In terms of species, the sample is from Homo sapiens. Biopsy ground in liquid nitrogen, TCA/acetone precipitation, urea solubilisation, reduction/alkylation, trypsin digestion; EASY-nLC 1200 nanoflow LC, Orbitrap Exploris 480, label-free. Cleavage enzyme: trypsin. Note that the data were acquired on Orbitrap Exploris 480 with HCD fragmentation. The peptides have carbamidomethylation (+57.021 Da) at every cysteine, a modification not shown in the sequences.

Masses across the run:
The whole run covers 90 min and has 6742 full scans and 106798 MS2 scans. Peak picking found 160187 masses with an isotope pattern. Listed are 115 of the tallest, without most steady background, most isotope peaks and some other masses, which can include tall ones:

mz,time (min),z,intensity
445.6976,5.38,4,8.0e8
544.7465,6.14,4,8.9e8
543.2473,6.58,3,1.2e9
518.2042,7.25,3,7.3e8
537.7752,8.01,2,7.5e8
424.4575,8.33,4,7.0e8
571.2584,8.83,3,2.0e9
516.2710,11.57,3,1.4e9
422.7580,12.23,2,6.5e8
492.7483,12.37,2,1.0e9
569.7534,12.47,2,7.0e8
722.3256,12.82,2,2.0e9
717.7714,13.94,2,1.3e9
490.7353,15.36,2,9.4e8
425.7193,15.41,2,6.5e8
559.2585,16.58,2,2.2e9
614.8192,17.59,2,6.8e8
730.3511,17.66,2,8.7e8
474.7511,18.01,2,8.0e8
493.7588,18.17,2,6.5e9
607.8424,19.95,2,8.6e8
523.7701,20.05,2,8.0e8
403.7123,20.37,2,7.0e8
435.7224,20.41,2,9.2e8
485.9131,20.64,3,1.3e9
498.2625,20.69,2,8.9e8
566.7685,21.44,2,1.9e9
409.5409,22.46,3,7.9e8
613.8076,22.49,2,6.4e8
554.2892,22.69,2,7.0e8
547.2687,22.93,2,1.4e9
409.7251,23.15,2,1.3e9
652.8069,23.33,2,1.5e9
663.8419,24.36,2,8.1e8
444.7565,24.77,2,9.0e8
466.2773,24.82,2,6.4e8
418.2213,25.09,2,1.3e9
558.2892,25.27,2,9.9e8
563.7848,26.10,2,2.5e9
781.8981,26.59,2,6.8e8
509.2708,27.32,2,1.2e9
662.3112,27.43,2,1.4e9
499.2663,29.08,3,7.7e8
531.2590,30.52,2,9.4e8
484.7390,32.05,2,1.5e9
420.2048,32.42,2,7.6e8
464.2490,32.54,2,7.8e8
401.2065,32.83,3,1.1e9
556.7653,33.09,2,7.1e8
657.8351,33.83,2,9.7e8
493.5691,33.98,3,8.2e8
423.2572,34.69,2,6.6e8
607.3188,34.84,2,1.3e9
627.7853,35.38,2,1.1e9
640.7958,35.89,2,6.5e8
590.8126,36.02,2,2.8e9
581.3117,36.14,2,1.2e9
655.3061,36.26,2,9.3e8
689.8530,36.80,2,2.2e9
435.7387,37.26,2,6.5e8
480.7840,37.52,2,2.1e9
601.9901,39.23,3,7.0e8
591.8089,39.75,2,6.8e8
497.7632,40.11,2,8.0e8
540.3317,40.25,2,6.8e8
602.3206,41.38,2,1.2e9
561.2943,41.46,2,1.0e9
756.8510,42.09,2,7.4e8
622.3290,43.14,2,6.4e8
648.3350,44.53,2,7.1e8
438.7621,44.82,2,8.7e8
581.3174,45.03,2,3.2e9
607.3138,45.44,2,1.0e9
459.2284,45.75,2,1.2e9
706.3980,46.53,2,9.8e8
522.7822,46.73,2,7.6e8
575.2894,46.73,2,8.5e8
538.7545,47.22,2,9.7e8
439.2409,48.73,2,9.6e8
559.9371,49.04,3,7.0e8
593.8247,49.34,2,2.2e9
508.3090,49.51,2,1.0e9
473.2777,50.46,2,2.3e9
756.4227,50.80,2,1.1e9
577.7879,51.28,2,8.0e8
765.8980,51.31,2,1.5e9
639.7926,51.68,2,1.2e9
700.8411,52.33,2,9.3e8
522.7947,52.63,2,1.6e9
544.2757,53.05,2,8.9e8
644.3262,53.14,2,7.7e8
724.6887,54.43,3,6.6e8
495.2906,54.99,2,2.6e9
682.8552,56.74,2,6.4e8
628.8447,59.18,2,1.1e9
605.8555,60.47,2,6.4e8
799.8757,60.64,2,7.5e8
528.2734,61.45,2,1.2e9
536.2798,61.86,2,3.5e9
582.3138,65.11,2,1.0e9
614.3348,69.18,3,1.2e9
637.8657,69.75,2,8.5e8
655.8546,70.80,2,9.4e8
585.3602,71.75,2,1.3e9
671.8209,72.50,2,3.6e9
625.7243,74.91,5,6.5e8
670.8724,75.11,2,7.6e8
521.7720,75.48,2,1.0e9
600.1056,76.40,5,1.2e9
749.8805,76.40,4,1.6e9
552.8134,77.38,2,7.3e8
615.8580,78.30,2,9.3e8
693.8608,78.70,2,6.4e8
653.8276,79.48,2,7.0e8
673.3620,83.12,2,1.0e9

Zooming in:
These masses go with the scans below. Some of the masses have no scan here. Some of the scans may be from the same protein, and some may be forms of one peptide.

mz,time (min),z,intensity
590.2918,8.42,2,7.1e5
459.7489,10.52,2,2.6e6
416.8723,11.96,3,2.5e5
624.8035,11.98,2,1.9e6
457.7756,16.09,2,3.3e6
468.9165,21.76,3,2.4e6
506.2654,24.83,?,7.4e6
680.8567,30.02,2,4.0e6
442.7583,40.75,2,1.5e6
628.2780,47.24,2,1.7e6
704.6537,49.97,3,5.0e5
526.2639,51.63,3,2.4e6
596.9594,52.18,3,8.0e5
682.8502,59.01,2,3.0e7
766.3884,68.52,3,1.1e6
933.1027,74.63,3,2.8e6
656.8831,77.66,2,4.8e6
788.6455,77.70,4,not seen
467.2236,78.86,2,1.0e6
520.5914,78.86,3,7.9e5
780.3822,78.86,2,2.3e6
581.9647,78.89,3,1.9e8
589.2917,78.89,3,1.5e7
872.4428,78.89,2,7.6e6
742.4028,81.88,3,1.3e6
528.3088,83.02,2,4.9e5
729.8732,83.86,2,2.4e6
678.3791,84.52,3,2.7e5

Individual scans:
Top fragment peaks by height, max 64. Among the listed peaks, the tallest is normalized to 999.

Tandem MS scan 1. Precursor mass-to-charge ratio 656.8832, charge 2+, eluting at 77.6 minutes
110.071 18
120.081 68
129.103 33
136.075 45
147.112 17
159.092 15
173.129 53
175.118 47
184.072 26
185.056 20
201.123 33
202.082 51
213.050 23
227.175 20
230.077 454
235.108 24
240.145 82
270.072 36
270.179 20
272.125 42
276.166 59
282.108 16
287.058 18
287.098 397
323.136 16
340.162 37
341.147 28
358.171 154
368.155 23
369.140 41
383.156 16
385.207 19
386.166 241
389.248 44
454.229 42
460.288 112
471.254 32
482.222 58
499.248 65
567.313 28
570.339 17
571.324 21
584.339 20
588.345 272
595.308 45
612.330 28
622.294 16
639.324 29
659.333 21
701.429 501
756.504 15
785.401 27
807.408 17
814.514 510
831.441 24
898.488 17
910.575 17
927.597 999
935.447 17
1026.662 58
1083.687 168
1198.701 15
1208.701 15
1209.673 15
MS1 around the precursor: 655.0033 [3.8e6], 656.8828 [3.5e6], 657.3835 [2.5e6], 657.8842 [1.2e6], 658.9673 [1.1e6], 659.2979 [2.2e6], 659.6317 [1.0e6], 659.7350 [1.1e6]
Putative IDs:
#1 NDGVLLLQALTR (prob. 99%)
Assignments: [(927.597, "y8"), (814.514, "y7"), (701.429, "y6"), (230.077, "b2"), (287.098, "b3"), (588.345, "y5"), (386.166, "b4"), (1083.687, "y10"), (358.171, "a4"), (460.288, "y4"), (499.248, "b5"), (276.166, "y2"), (1026.662, "y9"), (482.222, "b5-17"), (202.082, "a2"), (175.118, "y1"), (595.308, "b6-17"), (389.248, "y3"), (272.125, "internal DGV"), (369.140, "b4-17"), (270.072, "b3-17"), (471.254, "a5"), (612.330, "b6"), (213.050, "b2-17"), (368.155, "b4-18"), (571.324, "y5-17"), (584.339, "a6"), (227.175, "internal LL"), (270.179, "internal GVL"), (385.207, "internal DGVL"), (570.339, "y5-18"), (910.575, "y8-17")]

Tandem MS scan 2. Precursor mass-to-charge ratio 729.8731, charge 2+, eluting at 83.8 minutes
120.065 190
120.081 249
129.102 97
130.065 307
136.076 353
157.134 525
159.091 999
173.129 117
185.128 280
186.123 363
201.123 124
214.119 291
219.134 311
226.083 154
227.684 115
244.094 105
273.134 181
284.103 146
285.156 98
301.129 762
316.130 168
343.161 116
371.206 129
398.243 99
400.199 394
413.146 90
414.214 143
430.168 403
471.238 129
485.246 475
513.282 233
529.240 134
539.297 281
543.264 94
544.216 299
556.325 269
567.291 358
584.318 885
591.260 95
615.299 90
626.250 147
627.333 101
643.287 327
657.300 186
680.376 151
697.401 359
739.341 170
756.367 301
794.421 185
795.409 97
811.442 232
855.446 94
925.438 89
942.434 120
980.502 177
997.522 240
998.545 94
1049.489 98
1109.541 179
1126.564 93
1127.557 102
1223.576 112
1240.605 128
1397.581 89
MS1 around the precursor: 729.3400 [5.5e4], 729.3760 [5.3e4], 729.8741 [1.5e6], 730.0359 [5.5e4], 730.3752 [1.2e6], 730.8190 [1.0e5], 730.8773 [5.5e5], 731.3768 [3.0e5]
Putative IDs:
#1 AIWNVINWENVT (prob. 99%)
Assignments: [(159.091, "Imm-W"), (584.318, "b5"), (301.129, "internal WN"), (157.134, "a2"), (485.246, "b4"), (430.168, "internal NWE"), (400.199, "internal WNV"), (186.123, "internal NV-28"), (697.401, "b6"), (567.291, "b5-17"), (219.134, "y2"), (544.216, "internal NWEN"), (214.119, "internal NV"), (185.128, "b2"), (556.325, "a5"), (997.522, "b8"), (513.282, "internal IWNV"), (811.442, "b7"), (120.065, "y1"), (794.421, "b7-17"), (273.134, "internal WN-28"), (1109.541, "b9-17"), (980.502, "b8-17"), (316.130, "internal WE"), (226.083, "internal EN-18"), (680.376, "b6-17"), (414.214, "internal IWN"), (529.240, "internal WENV"), (371.206, "b3"), (1240.605, "b10"), (201.123, "y2-18"), (343.161, "internal ENV"), (1223.576, "b10-17"), (244.094, "internal EN"), (1126.564, "b9")]

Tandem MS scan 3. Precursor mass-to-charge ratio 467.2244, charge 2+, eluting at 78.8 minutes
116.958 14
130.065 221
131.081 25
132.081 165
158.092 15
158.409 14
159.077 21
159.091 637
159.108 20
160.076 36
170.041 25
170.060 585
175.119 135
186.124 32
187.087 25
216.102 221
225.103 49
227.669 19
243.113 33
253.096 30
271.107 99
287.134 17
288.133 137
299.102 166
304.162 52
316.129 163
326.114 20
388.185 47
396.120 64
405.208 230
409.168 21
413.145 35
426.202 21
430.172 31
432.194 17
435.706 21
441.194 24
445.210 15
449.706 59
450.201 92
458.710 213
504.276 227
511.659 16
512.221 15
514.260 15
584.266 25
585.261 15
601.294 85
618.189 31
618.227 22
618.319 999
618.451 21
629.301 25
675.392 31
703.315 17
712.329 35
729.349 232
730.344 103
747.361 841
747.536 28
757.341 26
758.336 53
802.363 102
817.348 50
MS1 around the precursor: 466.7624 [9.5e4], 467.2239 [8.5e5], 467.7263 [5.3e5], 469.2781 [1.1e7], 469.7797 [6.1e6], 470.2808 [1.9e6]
Putative IDs:
#1 WENVTER (prob. 99%)
Assignments: [(618.319, "y5"), (747.361, "y6"), (159.091, "Imm-W"), (729.349, "y6-18"), (405.208, "y3"), (504.276, "y4"), (458.710, "parent-17^2"), (316.129, "b2"), (288.133, "a2"), (175.119, "y1"), (601.294, "y5-17"), (304.162, "y2"), (388.185, "y3-17"), (413.145, "b3-17"), (430.172, "b3"), (287.134, "y2-17"), (158.092, "y1-17")]

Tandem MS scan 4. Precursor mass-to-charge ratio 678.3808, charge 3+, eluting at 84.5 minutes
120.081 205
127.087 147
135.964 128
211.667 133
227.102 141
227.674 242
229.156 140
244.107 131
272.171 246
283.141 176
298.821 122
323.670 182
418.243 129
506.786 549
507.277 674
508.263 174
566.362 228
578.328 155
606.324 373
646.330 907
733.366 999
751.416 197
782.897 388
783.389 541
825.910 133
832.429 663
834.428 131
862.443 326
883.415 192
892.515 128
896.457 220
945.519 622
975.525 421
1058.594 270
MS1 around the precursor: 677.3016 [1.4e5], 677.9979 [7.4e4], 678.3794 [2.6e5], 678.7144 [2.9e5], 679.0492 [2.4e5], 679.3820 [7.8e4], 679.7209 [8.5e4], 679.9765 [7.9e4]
Putative IDs:
#1 (pyro)-QLGPQVQQIILVSPMGVSR (prob. 90%)
Assignments: [(733.366, "y7"), (646.330, "y6"), (832.429, "y8"), (945.519, "y9"), (975.525, "b9"), (606.324, "b6"), (862.443, "b8"), (1058.594, "y10"), (323.670, "y6^2"), (283.141, "internal GPQ"), (578.328, "a6"), (418.243, "y4")]

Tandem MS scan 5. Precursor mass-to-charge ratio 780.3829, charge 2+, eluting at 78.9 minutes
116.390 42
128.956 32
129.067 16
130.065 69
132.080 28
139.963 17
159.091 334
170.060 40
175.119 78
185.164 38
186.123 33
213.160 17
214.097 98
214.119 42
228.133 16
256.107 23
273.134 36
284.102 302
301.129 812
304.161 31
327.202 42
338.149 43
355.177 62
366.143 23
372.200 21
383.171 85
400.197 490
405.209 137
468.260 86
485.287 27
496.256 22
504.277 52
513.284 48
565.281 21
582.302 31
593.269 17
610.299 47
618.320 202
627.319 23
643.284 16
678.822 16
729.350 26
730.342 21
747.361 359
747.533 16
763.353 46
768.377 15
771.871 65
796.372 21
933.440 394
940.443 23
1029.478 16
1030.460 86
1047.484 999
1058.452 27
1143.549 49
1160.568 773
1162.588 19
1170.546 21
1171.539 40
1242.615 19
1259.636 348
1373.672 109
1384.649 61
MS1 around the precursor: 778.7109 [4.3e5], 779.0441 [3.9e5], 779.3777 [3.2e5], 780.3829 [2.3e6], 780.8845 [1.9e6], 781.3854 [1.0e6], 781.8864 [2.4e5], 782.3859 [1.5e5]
Against scan 3, the neutral mass is about 626.32 Da heavier. The two peak together, so the shorter may have broken off the longer in the ion source. The peaks in common include scan 3's y1, y2, y3, y4, y5 and y6.
Putative IDs:
#1 WNVINWENVTER (prob. 99%)
Assignments: [(1047.484, "y8"), (301.129, "b2"), (1160.568, "y9"), (400.197, "b3"), (933.440, "y7"), (747.361, "y6"), (1259.636, "y10"), (159.091, "Imm-W"), (284.102, "b2-17"), (618.320, "y5"), (405.209, "y3"), (1373.672, "y11"), (1030.460, "y8-17"), (383.171, "b3-17"), (175.119, "y1"), (771.871, "parent-17^2"), (504.277, "y4"), (1143.549, "y9-17"), (513.284, "b4"), (610.299, "b5-17"), (214.119, "internal NV"), (327.202, "internal NVI"), (185.164, "internal VI-28"), (273.134, "a2"), (186.123, "internal NV-28"), (304.161, "y2"), (485.287, "a4"), (729.350, "y6-18"), (627.319, "b5"), (496.256, "b4-17"), (730.342, "y6-17"), (372.200, "a3"), (796.372, "b6-17"), (1242.615, "y10-17"), (213.160, "internal VI"), (228.133, "internal IN"), (1029.478, "y8-18")]

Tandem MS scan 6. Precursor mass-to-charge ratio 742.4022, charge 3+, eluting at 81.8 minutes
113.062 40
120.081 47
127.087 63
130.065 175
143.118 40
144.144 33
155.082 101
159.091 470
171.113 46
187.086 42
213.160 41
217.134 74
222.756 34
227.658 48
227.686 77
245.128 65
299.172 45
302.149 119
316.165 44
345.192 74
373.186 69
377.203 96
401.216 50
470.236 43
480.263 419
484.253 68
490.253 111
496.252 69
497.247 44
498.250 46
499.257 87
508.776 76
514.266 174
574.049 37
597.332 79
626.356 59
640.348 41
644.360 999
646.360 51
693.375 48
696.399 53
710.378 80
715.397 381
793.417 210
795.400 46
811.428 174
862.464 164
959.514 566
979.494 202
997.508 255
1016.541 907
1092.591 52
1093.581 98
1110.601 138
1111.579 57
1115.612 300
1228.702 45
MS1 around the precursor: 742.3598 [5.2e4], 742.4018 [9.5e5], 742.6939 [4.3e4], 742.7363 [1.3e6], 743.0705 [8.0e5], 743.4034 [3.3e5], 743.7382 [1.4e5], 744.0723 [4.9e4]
Putative IDs:
#1 VAQNTPVTWLVGPFAPGITEK (prob. 99%)
Assignments: [(644.360, "y6"), (1016.541, "y10"), (959.514, "y9"), (159.091, "Imm-W"), (480.263, "y9^2"), (715.397, "y7"), (1115.612, "y11"), (997.508, "b9"), (793.417, "b8-18"), (979.494, "b9-18"), (811.428, "b8"), (514.266, "b5"), (862.464, "y8"), (1110.601, "b10"), (302.149, "internal GPF"), (155.082, "internal GP"), (1093.581, "b10-17"), (377.203, "y3"), (710.378, "b7"), (508.776, "y10^2"), (217.134, "internal PF-28"), (496.252, "b5-18"), (373.186, "internal GPFA"), (484.253, "internal PVTW"), (245.128, "internal PF"), (127.087, "internal GP-28"), (626.356, "y6-18"), (1092.591, "b10-18"), (401.216, "internal TWL"), (120.081, "Imm-F"), (171.113, "b2"), (1228.702, "y12"), (299.172, "b3"), (316.165, "internal PFA"), (470.236, "internal PFAPG"), (213.160, "internal LV"), (143.118, "a2")]

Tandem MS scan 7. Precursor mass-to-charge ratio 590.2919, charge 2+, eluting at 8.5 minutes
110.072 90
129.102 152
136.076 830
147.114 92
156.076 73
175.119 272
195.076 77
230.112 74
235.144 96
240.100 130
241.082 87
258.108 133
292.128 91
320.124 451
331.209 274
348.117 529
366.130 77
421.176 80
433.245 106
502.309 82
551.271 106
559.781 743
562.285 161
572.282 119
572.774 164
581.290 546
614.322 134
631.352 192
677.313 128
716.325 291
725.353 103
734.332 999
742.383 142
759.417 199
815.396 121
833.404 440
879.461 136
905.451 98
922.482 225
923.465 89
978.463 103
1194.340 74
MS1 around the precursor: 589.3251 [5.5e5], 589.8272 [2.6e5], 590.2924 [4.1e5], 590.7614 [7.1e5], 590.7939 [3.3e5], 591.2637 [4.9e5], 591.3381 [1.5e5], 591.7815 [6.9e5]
Putative IDs:
#1 QEYQEK(carb)GVR (prob. 90%)
Assignments: [(136.076, "Imm-Y"), (581.290, "parent-18^2"), (331.209, "y3"), (175.119, "y1"), (922.482, "y7"), (759.417, "y6"), (631.352, "y5"), (742.383, "y6-17"), (614.322, "y5-17"), (258.108, "b2"), (240.100, "b2-18"), (905.451, "y7-17"), (241.082, "b2-17"), (502.309, "y4"), (421.176, "b3"), (230.112, "a2")]

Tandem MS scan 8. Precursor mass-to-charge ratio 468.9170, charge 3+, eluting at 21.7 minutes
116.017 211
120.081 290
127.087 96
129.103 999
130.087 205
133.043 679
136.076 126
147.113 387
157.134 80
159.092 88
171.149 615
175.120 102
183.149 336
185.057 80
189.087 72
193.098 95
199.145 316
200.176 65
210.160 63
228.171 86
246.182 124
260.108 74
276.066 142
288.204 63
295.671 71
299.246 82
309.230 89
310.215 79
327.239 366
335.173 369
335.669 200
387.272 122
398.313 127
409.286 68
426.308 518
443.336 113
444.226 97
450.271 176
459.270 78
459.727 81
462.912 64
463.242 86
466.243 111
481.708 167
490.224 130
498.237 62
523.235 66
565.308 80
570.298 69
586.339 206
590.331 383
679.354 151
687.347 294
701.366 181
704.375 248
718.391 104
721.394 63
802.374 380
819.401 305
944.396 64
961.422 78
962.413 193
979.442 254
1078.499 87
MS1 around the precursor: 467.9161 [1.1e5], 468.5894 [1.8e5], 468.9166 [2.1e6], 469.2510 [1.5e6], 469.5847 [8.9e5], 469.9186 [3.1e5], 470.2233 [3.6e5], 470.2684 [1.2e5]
Putative IDs:
#1 KVVVCDNGT(-h2o)GFVK (prob. 90%)
Assignments: [(129.103, "y1-18"), (133.043, "Imm-C(cam)"), (171.149, "internal VV-28"), (426.308, "b4"), (147.113, "y1"), (590.331, "y6"), (802.374, "y8-17"), (327.239, "b3"), (199.145, "internal VV"), (819.401, "y8"), (687.347, "y7-17"), (120.081, "Imm-F"), (979.442, "y9"), (704.375, "y7"), (586.339, "b5"), (130.087, "y1-17"), (962.413, "y9-17"), (701.366, "b6"), (450.271, "y4"), (481.708, "y9-17^2"), (276.066, "internal CD"), (490.224, "y9^2"), (398.313, "a4"), (246.182, "y2"), (309.230, "b3-18"), (1078.499, "y10"), (463.242, "parent-17^3"), (228.171, "b2"), (299.246, "a3"), (310.215, "b3-17"), (961.422, "y9-18"), (260.108, "internal VC"), (295.671, "y6^2"), (409.286, "b4-17"), (200.176, "a2"), (462.912, "parent-18^3"), (210.160, "b2-18"), (498.237, "b10-17^2")]

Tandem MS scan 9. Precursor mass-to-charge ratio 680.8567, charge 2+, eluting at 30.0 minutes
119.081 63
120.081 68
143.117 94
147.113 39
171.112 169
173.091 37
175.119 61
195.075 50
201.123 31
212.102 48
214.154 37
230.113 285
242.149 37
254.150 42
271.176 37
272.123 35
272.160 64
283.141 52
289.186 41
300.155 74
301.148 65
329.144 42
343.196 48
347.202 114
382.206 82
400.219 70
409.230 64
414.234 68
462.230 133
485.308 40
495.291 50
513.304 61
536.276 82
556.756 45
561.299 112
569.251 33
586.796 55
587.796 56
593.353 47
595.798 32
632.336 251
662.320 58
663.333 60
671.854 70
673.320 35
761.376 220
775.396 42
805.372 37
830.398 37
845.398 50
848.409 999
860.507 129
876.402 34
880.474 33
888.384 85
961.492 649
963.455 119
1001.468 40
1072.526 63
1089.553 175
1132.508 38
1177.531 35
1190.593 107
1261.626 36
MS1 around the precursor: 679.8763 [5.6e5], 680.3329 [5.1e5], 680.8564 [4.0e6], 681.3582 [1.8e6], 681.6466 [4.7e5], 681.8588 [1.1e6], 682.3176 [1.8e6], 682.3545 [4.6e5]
Putative IDs:
#1 VATQLSEAVDATR (prob. 99%)
Assignments: [(848.409, "y8"), (961.492, "y9"), (230.113, "internal TQ"), (632.336, "y6"), (761.376, "y7"), (1089.553, "y10"), (171.112, "b2"), (462.230, "y4"), (347.202, "y3"), (561.299, "y5"), (1190.593, "y11"), (143.117, "a2"), (382.206, "b4-18"), (536.276, "y10-18^2"), (300.155, "internal EAV"), (671.854, "parent-18^2"), (400.219, "b4"), (414.234, "internal ATQL"), (301.148, "internal ATQ"), (272.160, "b3"), (1072.526, "y10-17"), (175.119, "y1"), (513.304, "b5"), (586.796, "y11-18^2"), (283.141, "internal ATQ-18"), (495.291, "b5-18"), (212.102, "internal TQ-18"), (343.196, "internal TQL"), (254.150, "b3-18"), (485.308, "a5"), (830.398, "y8-18"), (242.149, "internal QL"), (173.091, "internal AT"), (214.154, "internal QL-28"), (1261.626, "y12"), (595.798, "y11^2"), (201.123, "internal LS")]

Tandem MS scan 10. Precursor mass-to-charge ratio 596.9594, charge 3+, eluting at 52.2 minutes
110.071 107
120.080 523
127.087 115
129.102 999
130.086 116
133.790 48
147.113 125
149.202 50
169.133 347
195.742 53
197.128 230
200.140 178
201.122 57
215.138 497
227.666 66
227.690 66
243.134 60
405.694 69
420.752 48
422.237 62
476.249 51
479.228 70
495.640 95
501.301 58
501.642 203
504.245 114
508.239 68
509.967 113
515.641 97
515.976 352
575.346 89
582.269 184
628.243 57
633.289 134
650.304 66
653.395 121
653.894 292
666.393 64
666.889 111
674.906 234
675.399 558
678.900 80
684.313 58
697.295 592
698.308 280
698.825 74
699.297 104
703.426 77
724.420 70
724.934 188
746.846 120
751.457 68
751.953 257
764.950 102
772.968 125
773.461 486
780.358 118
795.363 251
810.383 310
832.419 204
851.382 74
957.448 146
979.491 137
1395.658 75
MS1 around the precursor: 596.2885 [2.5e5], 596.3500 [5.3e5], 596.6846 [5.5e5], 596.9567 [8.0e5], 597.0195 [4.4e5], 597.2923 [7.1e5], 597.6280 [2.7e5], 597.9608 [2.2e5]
Putative IDs:
#1 AKPPPPDEFLDCFQK (prob. 99%)
Assignments: [(129.102, "y1-18"), (697.295, "y5"), (120.080, "Imm-F"), (810.383, "y6"), (698.308, "y11^2"), (795.363, "y13^2"), (832.419, "b8"), (582.269, "y4"), (200.140, "b2"), (957.448, "y7"), (979.491, "b9"), (633.289, "internal PPPPDE"), (147.113, "y1"), (746.846, "y12^2"), (130.086, "y1-17"), (504.245, "internal PPPPD"), (479.228, "y7^2"), (405.694, "y6^2"), (422.237, "y3"), (684.313, "b12^2")]

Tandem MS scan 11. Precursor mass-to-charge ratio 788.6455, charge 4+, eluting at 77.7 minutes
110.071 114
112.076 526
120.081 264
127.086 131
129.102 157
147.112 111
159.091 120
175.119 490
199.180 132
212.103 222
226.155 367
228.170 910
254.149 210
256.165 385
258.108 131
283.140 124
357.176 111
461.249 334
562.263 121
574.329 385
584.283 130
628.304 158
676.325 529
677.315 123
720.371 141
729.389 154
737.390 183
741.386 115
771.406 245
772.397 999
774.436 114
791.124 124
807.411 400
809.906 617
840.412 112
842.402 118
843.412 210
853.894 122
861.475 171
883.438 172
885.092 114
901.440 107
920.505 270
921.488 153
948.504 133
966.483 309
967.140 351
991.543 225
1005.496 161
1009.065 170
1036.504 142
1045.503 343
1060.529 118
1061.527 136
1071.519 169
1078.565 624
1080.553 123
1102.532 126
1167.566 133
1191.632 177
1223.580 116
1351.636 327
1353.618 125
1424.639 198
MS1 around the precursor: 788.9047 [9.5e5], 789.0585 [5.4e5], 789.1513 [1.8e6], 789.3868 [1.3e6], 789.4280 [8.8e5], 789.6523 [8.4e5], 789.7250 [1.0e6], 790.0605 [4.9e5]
Putative IDs:
#1 RQVEDLQ(deam)ATFSSIHSFQDLSSSILAQSR (prob. 45%)
#2 RQVEDLQATFSSIHSFQ(deam)DLSSSILAQSR (prob. 20%)
#3 RQVEDLQATFSSIHSFQDLSSSILAQSR picked at isotope +1 (prob. 10%)
Assignments under the best match: [(175.119, "y1"), (574.329, "y5"), (461.249, "y4"), (120.081, "Imm-F"), (861.475, "y8"), (628.304, "b5"), (948.504, "y9"), (1102.532, "b19^2"), (842.402, "b15-17^2"), (741.386, "b6"), (110.071, "Imm-H"), (774.436, "y7")]

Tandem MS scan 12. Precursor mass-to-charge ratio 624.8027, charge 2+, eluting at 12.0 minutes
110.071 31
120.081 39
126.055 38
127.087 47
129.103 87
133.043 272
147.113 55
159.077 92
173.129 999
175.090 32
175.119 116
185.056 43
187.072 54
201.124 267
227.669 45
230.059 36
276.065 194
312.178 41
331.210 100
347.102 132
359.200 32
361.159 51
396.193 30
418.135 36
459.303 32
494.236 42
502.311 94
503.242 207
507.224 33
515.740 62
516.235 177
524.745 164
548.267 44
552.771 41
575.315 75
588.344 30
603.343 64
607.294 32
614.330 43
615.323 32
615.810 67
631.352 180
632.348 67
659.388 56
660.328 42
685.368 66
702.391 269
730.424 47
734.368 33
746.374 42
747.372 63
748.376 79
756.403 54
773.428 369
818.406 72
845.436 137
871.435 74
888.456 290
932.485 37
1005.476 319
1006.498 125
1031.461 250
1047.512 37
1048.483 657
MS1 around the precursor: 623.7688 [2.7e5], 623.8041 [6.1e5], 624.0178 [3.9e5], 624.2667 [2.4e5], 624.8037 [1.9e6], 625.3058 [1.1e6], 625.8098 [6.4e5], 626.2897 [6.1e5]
Putative IDs:
#1 TVCDAAEK(carb)GVR (prob. 90%)
Assignments: [(173.129, "a2"), (1048.483, "y9"), (773.428, "y7"), (888.456, "y8"), (133.043, "Imm-C(cam)"), (702.391, "y6"), (201.124, "b2"), (1031.461, "y9-17"), (276.065, "internal CD"), (631.352, "y5"), (516.235, "y9-17^2"), (524.745, "y9^2"), (347.102, "internal CDA"), (175.119, "y1"), (331.210, "y3"), (502.311, "y4"), (159.077, "internal DA-28"), (871.435, "y8-17"), (685.368, "y6-17"), (515.740, "y9-18^2"), (187.072, "internal DA"), (756.403, "y7-17"), (361.159, "b3"), (614.330, "y5-17")]

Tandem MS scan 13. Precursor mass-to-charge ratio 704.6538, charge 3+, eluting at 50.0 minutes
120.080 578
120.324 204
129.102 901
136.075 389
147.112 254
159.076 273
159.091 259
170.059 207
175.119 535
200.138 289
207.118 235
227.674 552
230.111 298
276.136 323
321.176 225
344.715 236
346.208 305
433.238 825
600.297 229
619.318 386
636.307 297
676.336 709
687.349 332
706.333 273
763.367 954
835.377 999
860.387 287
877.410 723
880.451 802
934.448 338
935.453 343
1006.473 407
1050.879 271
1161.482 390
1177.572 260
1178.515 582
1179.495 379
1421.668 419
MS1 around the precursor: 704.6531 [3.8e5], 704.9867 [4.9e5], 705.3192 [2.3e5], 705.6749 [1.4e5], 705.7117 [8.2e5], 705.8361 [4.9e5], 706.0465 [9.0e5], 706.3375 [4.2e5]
Putative IDs:
#1 M(ox)KPWFEVGDENSGWSAQK (prob. 99%)
Assignments: [(835.377, "b6"), (763.367, "y7"), (129.102, "y1-18"), (433.238, "y4"), (877.410, "y8"), (676.336, "y6"), (1178.515, "y11"), (120.080, "Imm-F"), (1006.473, "y9"), (1161.482, "y11-17"), (619.318, "y5"), (935.453, "b7 isotope"), (934.448, "b7"), (276.136, "b2"), (346.208, "y3"), (860.387, "y8-17"), (159.076, "internal SA"), (706.333, "b5"), (159.091, "Imm-W"), (147.112, "y1")]

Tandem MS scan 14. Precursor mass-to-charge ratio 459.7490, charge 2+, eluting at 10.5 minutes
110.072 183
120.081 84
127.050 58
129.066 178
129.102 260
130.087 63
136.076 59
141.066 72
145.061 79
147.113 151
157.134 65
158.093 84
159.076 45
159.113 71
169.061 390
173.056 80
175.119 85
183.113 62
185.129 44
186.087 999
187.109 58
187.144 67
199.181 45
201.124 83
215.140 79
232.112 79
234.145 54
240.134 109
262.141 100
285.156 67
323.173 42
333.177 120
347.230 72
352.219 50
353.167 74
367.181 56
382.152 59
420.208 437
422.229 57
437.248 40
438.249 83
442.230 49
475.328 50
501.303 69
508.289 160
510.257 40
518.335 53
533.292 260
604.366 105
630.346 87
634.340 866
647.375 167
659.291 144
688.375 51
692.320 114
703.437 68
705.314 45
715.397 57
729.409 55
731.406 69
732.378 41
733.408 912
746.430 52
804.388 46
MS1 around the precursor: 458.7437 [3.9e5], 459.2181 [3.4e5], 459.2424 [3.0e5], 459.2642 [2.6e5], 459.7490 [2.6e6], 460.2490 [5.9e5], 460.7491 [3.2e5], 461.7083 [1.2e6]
Putative IDs:
#1 GDVEK(carb)LSK (prob. 40%)
Assignments: [(129.102, "y1-18"), (647.375, "y5"), (147.113, "y1"), (630.346, "y5-17"), (173.056, "b2"), (145.061, "a2"), (347.230, "y3"), (501.303, "y4-17"), (130.087, "y1-17"), (422.229, "y7-18^2"), (729.409, "y6-17"), (234.145, "y2"), (518.335, "y4"), (746.430, "y6")]

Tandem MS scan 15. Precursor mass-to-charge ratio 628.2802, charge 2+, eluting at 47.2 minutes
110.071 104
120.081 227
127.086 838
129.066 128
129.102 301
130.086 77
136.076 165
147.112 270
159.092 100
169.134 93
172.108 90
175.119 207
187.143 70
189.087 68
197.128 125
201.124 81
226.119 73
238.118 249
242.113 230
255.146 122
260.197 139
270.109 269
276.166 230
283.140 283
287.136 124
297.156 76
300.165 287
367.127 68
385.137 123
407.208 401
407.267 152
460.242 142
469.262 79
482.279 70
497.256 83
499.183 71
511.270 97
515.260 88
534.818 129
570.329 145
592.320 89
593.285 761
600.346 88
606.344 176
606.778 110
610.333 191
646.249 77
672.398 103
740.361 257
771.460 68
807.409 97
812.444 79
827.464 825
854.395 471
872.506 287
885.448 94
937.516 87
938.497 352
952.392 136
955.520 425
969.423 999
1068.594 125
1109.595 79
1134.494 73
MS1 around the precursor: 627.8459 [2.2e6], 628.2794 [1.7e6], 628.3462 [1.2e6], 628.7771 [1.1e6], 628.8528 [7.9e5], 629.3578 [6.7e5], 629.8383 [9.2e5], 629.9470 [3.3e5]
Putative IDs:
#1 DK(carb)DNFWMTR (prob. 85%)
#2 (carb)-DKDNFWMTR (prob. 5%)
Assignments under the best match: [(969.423, "y7"), (593.285, "y4"), (854.395, "y6"), (407.208, "y3"), (270.109, "b2-17"), (276.166, "y2"), (120.081, "Imm-F"), (175.119, "y1"), (952.392, "y7-17"), (287.136, "b2"), (385.137, "b3-17"), (159.092, "Imm-W"), (646.249, "b5-17"), (499.183, "b4-17")]

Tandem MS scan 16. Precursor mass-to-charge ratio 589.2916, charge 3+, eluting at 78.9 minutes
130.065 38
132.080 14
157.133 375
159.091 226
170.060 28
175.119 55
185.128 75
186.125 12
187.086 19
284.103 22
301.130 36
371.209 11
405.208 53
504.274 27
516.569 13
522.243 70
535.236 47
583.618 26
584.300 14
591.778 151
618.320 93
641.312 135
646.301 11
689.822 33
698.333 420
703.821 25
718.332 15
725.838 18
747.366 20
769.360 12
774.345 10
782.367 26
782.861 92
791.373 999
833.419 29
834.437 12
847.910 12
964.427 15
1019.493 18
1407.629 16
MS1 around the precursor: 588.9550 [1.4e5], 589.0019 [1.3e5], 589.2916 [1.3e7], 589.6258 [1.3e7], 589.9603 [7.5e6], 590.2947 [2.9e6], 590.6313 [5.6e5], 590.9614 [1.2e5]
Putative IDs: unidentified

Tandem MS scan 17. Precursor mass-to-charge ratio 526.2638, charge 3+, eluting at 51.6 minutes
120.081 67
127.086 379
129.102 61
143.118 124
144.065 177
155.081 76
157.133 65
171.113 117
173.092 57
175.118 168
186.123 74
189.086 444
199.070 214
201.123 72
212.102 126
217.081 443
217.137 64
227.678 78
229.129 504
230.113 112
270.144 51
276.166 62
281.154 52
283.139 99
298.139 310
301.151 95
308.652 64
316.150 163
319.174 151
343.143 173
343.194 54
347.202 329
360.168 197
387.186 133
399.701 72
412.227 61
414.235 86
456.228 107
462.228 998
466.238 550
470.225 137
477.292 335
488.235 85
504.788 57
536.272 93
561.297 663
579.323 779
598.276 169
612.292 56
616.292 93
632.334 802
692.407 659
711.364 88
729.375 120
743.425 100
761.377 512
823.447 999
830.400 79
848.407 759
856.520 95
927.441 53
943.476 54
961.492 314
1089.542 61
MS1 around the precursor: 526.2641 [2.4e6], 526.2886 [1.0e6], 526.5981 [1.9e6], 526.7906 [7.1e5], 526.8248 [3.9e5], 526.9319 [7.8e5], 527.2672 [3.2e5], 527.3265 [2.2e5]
Compared with scan 9, this peptide measures about 216.07 Da heavier. Recurring here: scan 9's y3, y4, y5, y6, y7, y8, y9 and y10. Shifted by that mass: that scan's b2 to 387.186 (b4 here), b3 to 488.235 (b5 here), b4 to 616.292 (b6 here), b5 to 729.375 (b7 here).
Putative IDs:
#1 DTVATQLSEAVDATR (prob. 99%)
Assignments: [(462.228, "y4"), (632.334, "y6"), (848.407, "y8"), (561.297, "y5"), (761.377, "y7"), (189.086, "a2"), (217.081, "b2"), (347.202, "y3"), (961.492, "y9"), (298.139, "b3-18"), (199.070, "b2-18"), (598.276, "b6-18"), (175.118, "y1"), (316.150, "b3"), (470.225, "b5-18"), (387.186, "b4"), (212.102, "internal TQ-18"), (143.118, "internal VA-28"), (729.375, "b7"), (171.113, "internal VA"), (230.113, "internal TQ"), (283.139, "internal ATQ-18"), (301.151, "internal ATQ"), (616.292, "b6"), (536.272, "y10-18^2"), (711.364, "b7-18"), (414.235, "internal ATQL"), (488.235, "b5"), (830.400, "y8-18"), (155.081, "internal AT-18"), (201.123, "internal TV"), (276.166, "y2"), (1089.542, "y10"), (173.092, "internal AT"), (343.194, "internal TQL"), (943.476, "y9-18"), (927.441, "b9-18"), (281.154, "y5^2")]

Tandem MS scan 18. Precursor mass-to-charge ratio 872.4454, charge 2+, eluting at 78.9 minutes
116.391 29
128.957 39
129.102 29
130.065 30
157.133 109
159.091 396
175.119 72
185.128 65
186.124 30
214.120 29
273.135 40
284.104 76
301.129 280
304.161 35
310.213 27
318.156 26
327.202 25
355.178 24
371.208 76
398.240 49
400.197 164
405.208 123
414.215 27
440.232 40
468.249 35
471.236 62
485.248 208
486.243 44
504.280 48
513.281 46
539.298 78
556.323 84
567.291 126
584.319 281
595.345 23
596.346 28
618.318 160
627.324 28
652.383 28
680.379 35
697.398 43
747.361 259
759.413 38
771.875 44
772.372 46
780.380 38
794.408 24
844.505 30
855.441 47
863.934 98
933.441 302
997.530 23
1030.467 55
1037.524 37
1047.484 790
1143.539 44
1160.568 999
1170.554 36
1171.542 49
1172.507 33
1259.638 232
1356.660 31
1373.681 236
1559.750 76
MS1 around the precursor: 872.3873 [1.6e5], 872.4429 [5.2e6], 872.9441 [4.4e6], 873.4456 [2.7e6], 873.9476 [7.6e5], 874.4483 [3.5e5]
Compared with scan 5, this peptide measures about 184.12 Da heavier. The peaks in common include that scan's y4, y5, y6, y7, y8, y9, y10 and y11. Moved by the same mass: that scan's b2 to 485.248 (b4 here), b3 to 584.319 (b5 here), b4 to 697.398 (b6 here).
Putative IDs:
#1 AIWNVINWENVTER (prob. 99%)
Assignments: [(1160.568, "y9"), (1047.484, "y8"), (159.091, "Imm-W"), (933.441, "y7"), (584.319, "b5"), (301.129, "internal WN"), (747.361, "y6"), (1373.681, "y11"), (1259.638, "y10"), (485.248, "b4"), (400.197, "internal WNV"), (618.318, "y5"), (567.291, "b5-17"), (405.208, "y3"), (157.133, "a2"), (863.934, "parent-17^2"), (556.323, "a5"), (371.208, "b3"), (1559.750, "y12"), (175.119, "y1"), (185.128, "b2"), (1030.467, "y8-17"), (504.280, "y4"), (513.281, "internal IWNV"), (772.372, "y12-17^2 isotope"), (771.875, "y12-17^2"), (1143.539, "y9-17"), (697.398, "b6"), (273.135, "internal WN-28"), (780.380, "y12^2"), (680.379, "b6-17"), (304.161, "y2"), (1356.660, "y11-17"), (186.124, "internal NV-28"), (214.120, "internal NV"), (414.215, "internal IWN"), (327.202, "internal NVI"), (997.530, "b8")]

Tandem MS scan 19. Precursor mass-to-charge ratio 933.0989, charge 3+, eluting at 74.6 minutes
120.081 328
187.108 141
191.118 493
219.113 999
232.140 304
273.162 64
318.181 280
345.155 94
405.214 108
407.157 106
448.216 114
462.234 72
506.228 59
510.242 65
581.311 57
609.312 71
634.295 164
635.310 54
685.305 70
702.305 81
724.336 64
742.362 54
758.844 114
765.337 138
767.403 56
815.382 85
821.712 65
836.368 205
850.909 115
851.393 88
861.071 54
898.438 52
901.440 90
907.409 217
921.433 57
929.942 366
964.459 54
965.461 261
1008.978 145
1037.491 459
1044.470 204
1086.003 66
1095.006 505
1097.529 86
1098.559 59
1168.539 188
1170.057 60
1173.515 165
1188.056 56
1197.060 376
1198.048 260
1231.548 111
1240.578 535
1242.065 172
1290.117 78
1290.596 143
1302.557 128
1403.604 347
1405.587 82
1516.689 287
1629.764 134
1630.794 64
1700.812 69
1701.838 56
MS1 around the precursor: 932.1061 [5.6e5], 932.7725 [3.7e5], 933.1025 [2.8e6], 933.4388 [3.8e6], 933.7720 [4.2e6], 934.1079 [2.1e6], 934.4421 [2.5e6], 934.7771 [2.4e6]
Putative IDs:
#1 AFVSGFDGSAGTAIITEEHAAMWTDGR (prob. 99%)
Assignments: [(219.113, "b2"), (1240.578, "y24^2"), (1095.006, "y21^2"), (191.118, "a2"), (1037.491, "y20^2"), (1197.060, "y23^2"), (929.942, "y17^2"), (1403.604, "y12"), (120.081, "Imm-F"), (232.140, "y2"), (1516.689, "y13"), (318.181, "b3"), (965.461, "y18^2"), (907.409, "y8"), (836.368, "y7"), (1044.470, "y9"), (1168.539, "b13"), (1173.515, "y10"), (634.295, "y5"), (1008.978, "y19^2"), (187.108, "internal VS"), (765.337, "y6"), (1629.764, "y14"), (1302.557, "y11"), (850.909, "y15^2"), (758.844, "y13^2"), (448.216, "y4"), (1231.548, "y24-18^2"), (405.214, "b4"), (407.157, "internal SGFD"), (901.440, "y16^2"), (815.382, "y14^2"), (702.305, "y12^2"), (462.234, "b5"), (609.312, "b6"), (1700.812, "y15"), (1086.003, "y21-18^2"), (724.336, "b7"), (581.311, "a6"), (921.433, "y17-17^2"), (1188.056, "y23-18^2")]

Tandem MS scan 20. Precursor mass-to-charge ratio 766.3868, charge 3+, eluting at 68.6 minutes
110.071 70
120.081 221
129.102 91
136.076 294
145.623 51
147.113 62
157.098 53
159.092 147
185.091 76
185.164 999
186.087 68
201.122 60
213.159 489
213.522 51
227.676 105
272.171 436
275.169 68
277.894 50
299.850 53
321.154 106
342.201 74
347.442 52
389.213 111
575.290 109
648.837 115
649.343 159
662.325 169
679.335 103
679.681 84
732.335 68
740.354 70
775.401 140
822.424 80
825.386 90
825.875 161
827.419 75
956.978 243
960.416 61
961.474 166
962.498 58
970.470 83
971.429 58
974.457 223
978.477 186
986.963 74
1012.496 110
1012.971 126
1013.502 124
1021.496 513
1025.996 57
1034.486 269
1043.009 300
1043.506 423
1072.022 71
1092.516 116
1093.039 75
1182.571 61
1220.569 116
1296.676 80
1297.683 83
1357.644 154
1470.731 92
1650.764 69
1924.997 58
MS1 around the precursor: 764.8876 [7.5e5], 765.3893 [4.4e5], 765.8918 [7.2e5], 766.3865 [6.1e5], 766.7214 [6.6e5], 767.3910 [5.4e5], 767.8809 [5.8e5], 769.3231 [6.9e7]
Putative IDs:
#1 LVEGQEK(carb)LHQMWLSWNQK (prob. 90%)
Assignments: [(185.164, "a2"), (213.159, "b2"), (1043.506, "y16^2 isotope"), (1043.009, "y16^2"), (1034.486, "y16-17^2"), (978.477, "y15^2"), (662.325, "y5"), (961.474, "y7"), (1357.644, "y10"), (159.092, "Imm-W"), (775.401, "y6"), (1092.516, "y8"), (1220.569, "y9"), (389.213, "y3"), (575.290, "y4"), (679.335, "y10^2"), (1470.731, "y11"), (129.102, "y1-18"), (827.419, "b7"), (342.201, "b3"), (110.071, "Imm-H"), (186.087, "internal GQ"), (275.169, "y2"), (147.113, "y1"), (201.122, "internal LS")]

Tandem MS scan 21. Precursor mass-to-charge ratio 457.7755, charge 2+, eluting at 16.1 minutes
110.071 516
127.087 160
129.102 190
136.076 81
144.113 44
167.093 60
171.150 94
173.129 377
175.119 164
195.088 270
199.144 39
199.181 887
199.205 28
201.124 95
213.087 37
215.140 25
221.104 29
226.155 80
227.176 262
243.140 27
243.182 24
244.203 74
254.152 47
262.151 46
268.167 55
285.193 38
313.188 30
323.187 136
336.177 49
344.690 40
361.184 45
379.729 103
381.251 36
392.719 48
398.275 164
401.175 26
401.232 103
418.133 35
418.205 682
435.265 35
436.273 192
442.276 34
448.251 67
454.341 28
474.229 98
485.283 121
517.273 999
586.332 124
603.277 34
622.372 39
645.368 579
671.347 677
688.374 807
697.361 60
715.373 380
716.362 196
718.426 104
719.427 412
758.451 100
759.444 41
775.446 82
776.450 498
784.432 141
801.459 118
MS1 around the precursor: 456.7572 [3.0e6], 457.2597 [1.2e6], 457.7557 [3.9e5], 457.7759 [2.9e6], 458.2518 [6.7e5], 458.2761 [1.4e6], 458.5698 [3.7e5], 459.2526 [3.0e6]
Putative IDs:
#1 IIK(carb)VGGER (prob. 90%)
Assignments: [(517.273, "y5"), (199.181, "a2"), (688.374, "y6"), (418.205, "y4"), (671.347, "y6-17"), (227.176, "b2"), (175.119, "y1"), (398.275, "b3"), (784.432, "y7-17"), (801.459, "y7"), (401.232, "y7^2"), (336.177, "y6-17^2"), (392.719, "y7-17^2"), (361.184, "y3"), (344.690, "y6^2"), (285.193, "internal IK(carb)"), (381.251, "b3-17"), (401.175, "y4-17")]

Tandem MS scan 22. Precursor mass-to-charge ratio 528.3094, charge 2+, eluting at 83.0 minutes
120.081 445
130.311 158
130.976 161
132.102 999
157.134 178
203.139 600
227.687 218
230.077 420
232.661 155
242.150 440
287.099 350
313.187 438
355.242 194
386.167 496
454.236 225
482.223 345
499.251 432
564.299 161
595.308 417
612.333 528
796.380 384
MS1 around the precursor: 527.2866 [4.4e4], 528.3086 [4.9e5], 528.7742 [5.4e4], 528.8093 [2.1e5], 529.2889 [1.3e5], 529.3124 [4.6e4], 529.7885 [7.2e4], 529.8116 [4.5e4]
Relative to scan 1, the neutral mass is about 257.15 Da lighter. The peaks in common include scan 1's b2, b3, b4, b5 and b6. Moved by the same mass: that scan's y3 to 132.102 (y1 here), y4 to 203.139 (y2 here).
Putative IDs:
#1 NDGVLLLQAL (prob. 99%)
Assignments: [(132.102, "y1"), (203.139, "y2"), (612.333, "b6"), (386.167, "b4"), (242.150, "internal LQ"), (313.187, "y3-18"), (499.251, "b5"), (230.077, "b2"), (595.308, "b6-17"), (287.099, "b3"), (482.223, "b5-17")]

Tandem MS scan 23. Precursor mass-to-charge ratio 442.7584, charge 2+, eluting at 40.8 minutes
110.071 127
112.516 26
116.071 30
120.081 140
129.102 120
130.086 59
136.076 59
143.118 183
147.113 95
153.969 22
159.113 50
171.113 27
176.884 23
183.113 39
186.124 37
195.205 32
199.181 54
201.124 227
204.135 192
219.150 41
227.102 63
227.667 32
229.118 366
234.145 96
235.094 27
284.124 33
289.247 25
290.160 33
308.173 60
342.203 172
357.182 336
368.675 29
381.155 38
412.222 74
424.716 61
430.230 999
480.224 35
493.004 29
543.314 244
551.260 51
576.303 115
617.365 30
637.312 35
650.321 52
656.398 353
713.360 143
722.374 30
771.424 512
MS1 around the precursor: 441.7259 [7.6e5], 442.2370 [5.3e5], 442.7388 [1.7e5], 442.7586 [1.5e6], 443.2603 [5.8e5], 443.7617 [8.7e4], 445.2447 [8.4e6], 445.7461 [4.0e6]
Putative IDs:
#1 IDLLPEGK (prob. 99%)
Assignments: [(430.230, "y4"), (771.424, "y7"), (229.118, "b2"), (656.398, "y6"), (543.314, "y5"), (201.124, "a2"), (204.135, "y2"), (342.203, "b3"), (129.102, "y1-18"), (147.113, "y1"), (412.222, "y4-18"), (227.102, "internal PE"), (130.086, "y1-17"), (186.124, "y2-18"), (284.124, "internal PEG")]

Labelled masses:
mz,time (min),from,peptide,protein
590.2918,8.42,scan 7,QEYQEK(carb)GVR,ACTR2
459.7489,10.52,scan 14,GDVEK(carb)LSK (only a guess),"ACTR2, if the peptide is right"
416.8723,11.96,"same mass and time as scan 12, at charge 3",TVCDAAEK(carb)GVR,PLIN3
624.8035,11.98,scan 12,TVCDAAEK(carb)GVR,PLIN3
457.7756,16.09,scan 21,IIK(carb)VGGER,ACTR2
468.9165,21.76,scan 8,KVVVCDNGT(-h2o)GFVK,ACTR2
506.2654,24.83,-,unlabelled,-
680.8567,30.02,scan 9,VATQLSEAVDATR,PLIN3
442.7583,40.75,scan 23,IDLLPEGK,EEFSEC
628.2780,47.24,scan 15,DK(carb)DNFWMTR (site uncertain),ACTR2
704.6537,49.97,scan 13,M(ox)KPWFEVGDENSGWSAQK,USO1
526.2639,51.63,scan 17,DTVATQLSEAVDATR,PLIN3
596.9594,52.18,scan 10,AKPPPPDEFLDCFQK,EPS8
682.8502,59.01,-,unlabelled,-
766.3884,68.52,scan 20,LVEGQEK(carb)LHQMWLSWNQK,PLIN3
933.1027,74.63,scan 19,AFVSGFDGSAGTAIITEEHAAMWTDGR,XPNPEP1
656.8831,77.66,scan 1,NDGVLLLQALTR,USO1
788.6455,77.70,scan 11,RQVEDLQ(deam)ATFSSIHSFQDLSSSILAQSR (only a guess),"PLIN3, if the peptide is right"
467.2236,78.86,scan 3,WENVTER,SOD2
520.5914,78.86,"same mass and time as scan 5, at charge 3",WNVINWENVTER,SOD2
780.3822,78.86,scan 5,WNVINWENVTER,SOD2
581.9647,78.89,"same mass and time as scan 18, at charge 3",AIWNVINWENVTER,SOD2
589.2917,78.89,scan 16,unlabelled,-
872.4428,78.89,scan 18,AIWNVINWENVTER,SOD2
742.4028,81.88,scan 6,VAQNTPVTWLVGPFAPGITEK,PLIN3
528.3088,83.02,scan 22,NDGVLLLQAL,USO1
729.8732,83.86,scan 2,AIWNVINWENVT,SOD2
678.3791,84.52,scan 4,(pyro)-QLGPQVQQIILVSPMGVSR,USO1

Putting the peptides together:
- Scans 1, 4, 13 and 22: 4 peptides of General vesicular transport factor p115 (USO1, O60763). These scans cover residues 152-170, 184-195 and 259-276 of its 962 residues.
- Scans 2, 3, 5 and 18: 4 peptides of Superoxide dismutase [Mn], mitochondrial (SOD2, P04179). These scans cover residues 203-216 of its 222 residues.
- Scans 6, 9, 12, 17 and 20: 5 peptides of Perilipin-3 (PLIN3, O60664). These scans cover residues 58-68, 141-155, 290-307 and 408-428 of its 434 residues. Scan 11 may belong here too.
- Scans 7, 8, 15 and 21: 4 peptides of Actin-related protein 2 (ACTR2, P61160). These scans cover residues 7-19, 251-258 and 367-384 of its 394 residues. Scan 14 may belong here too.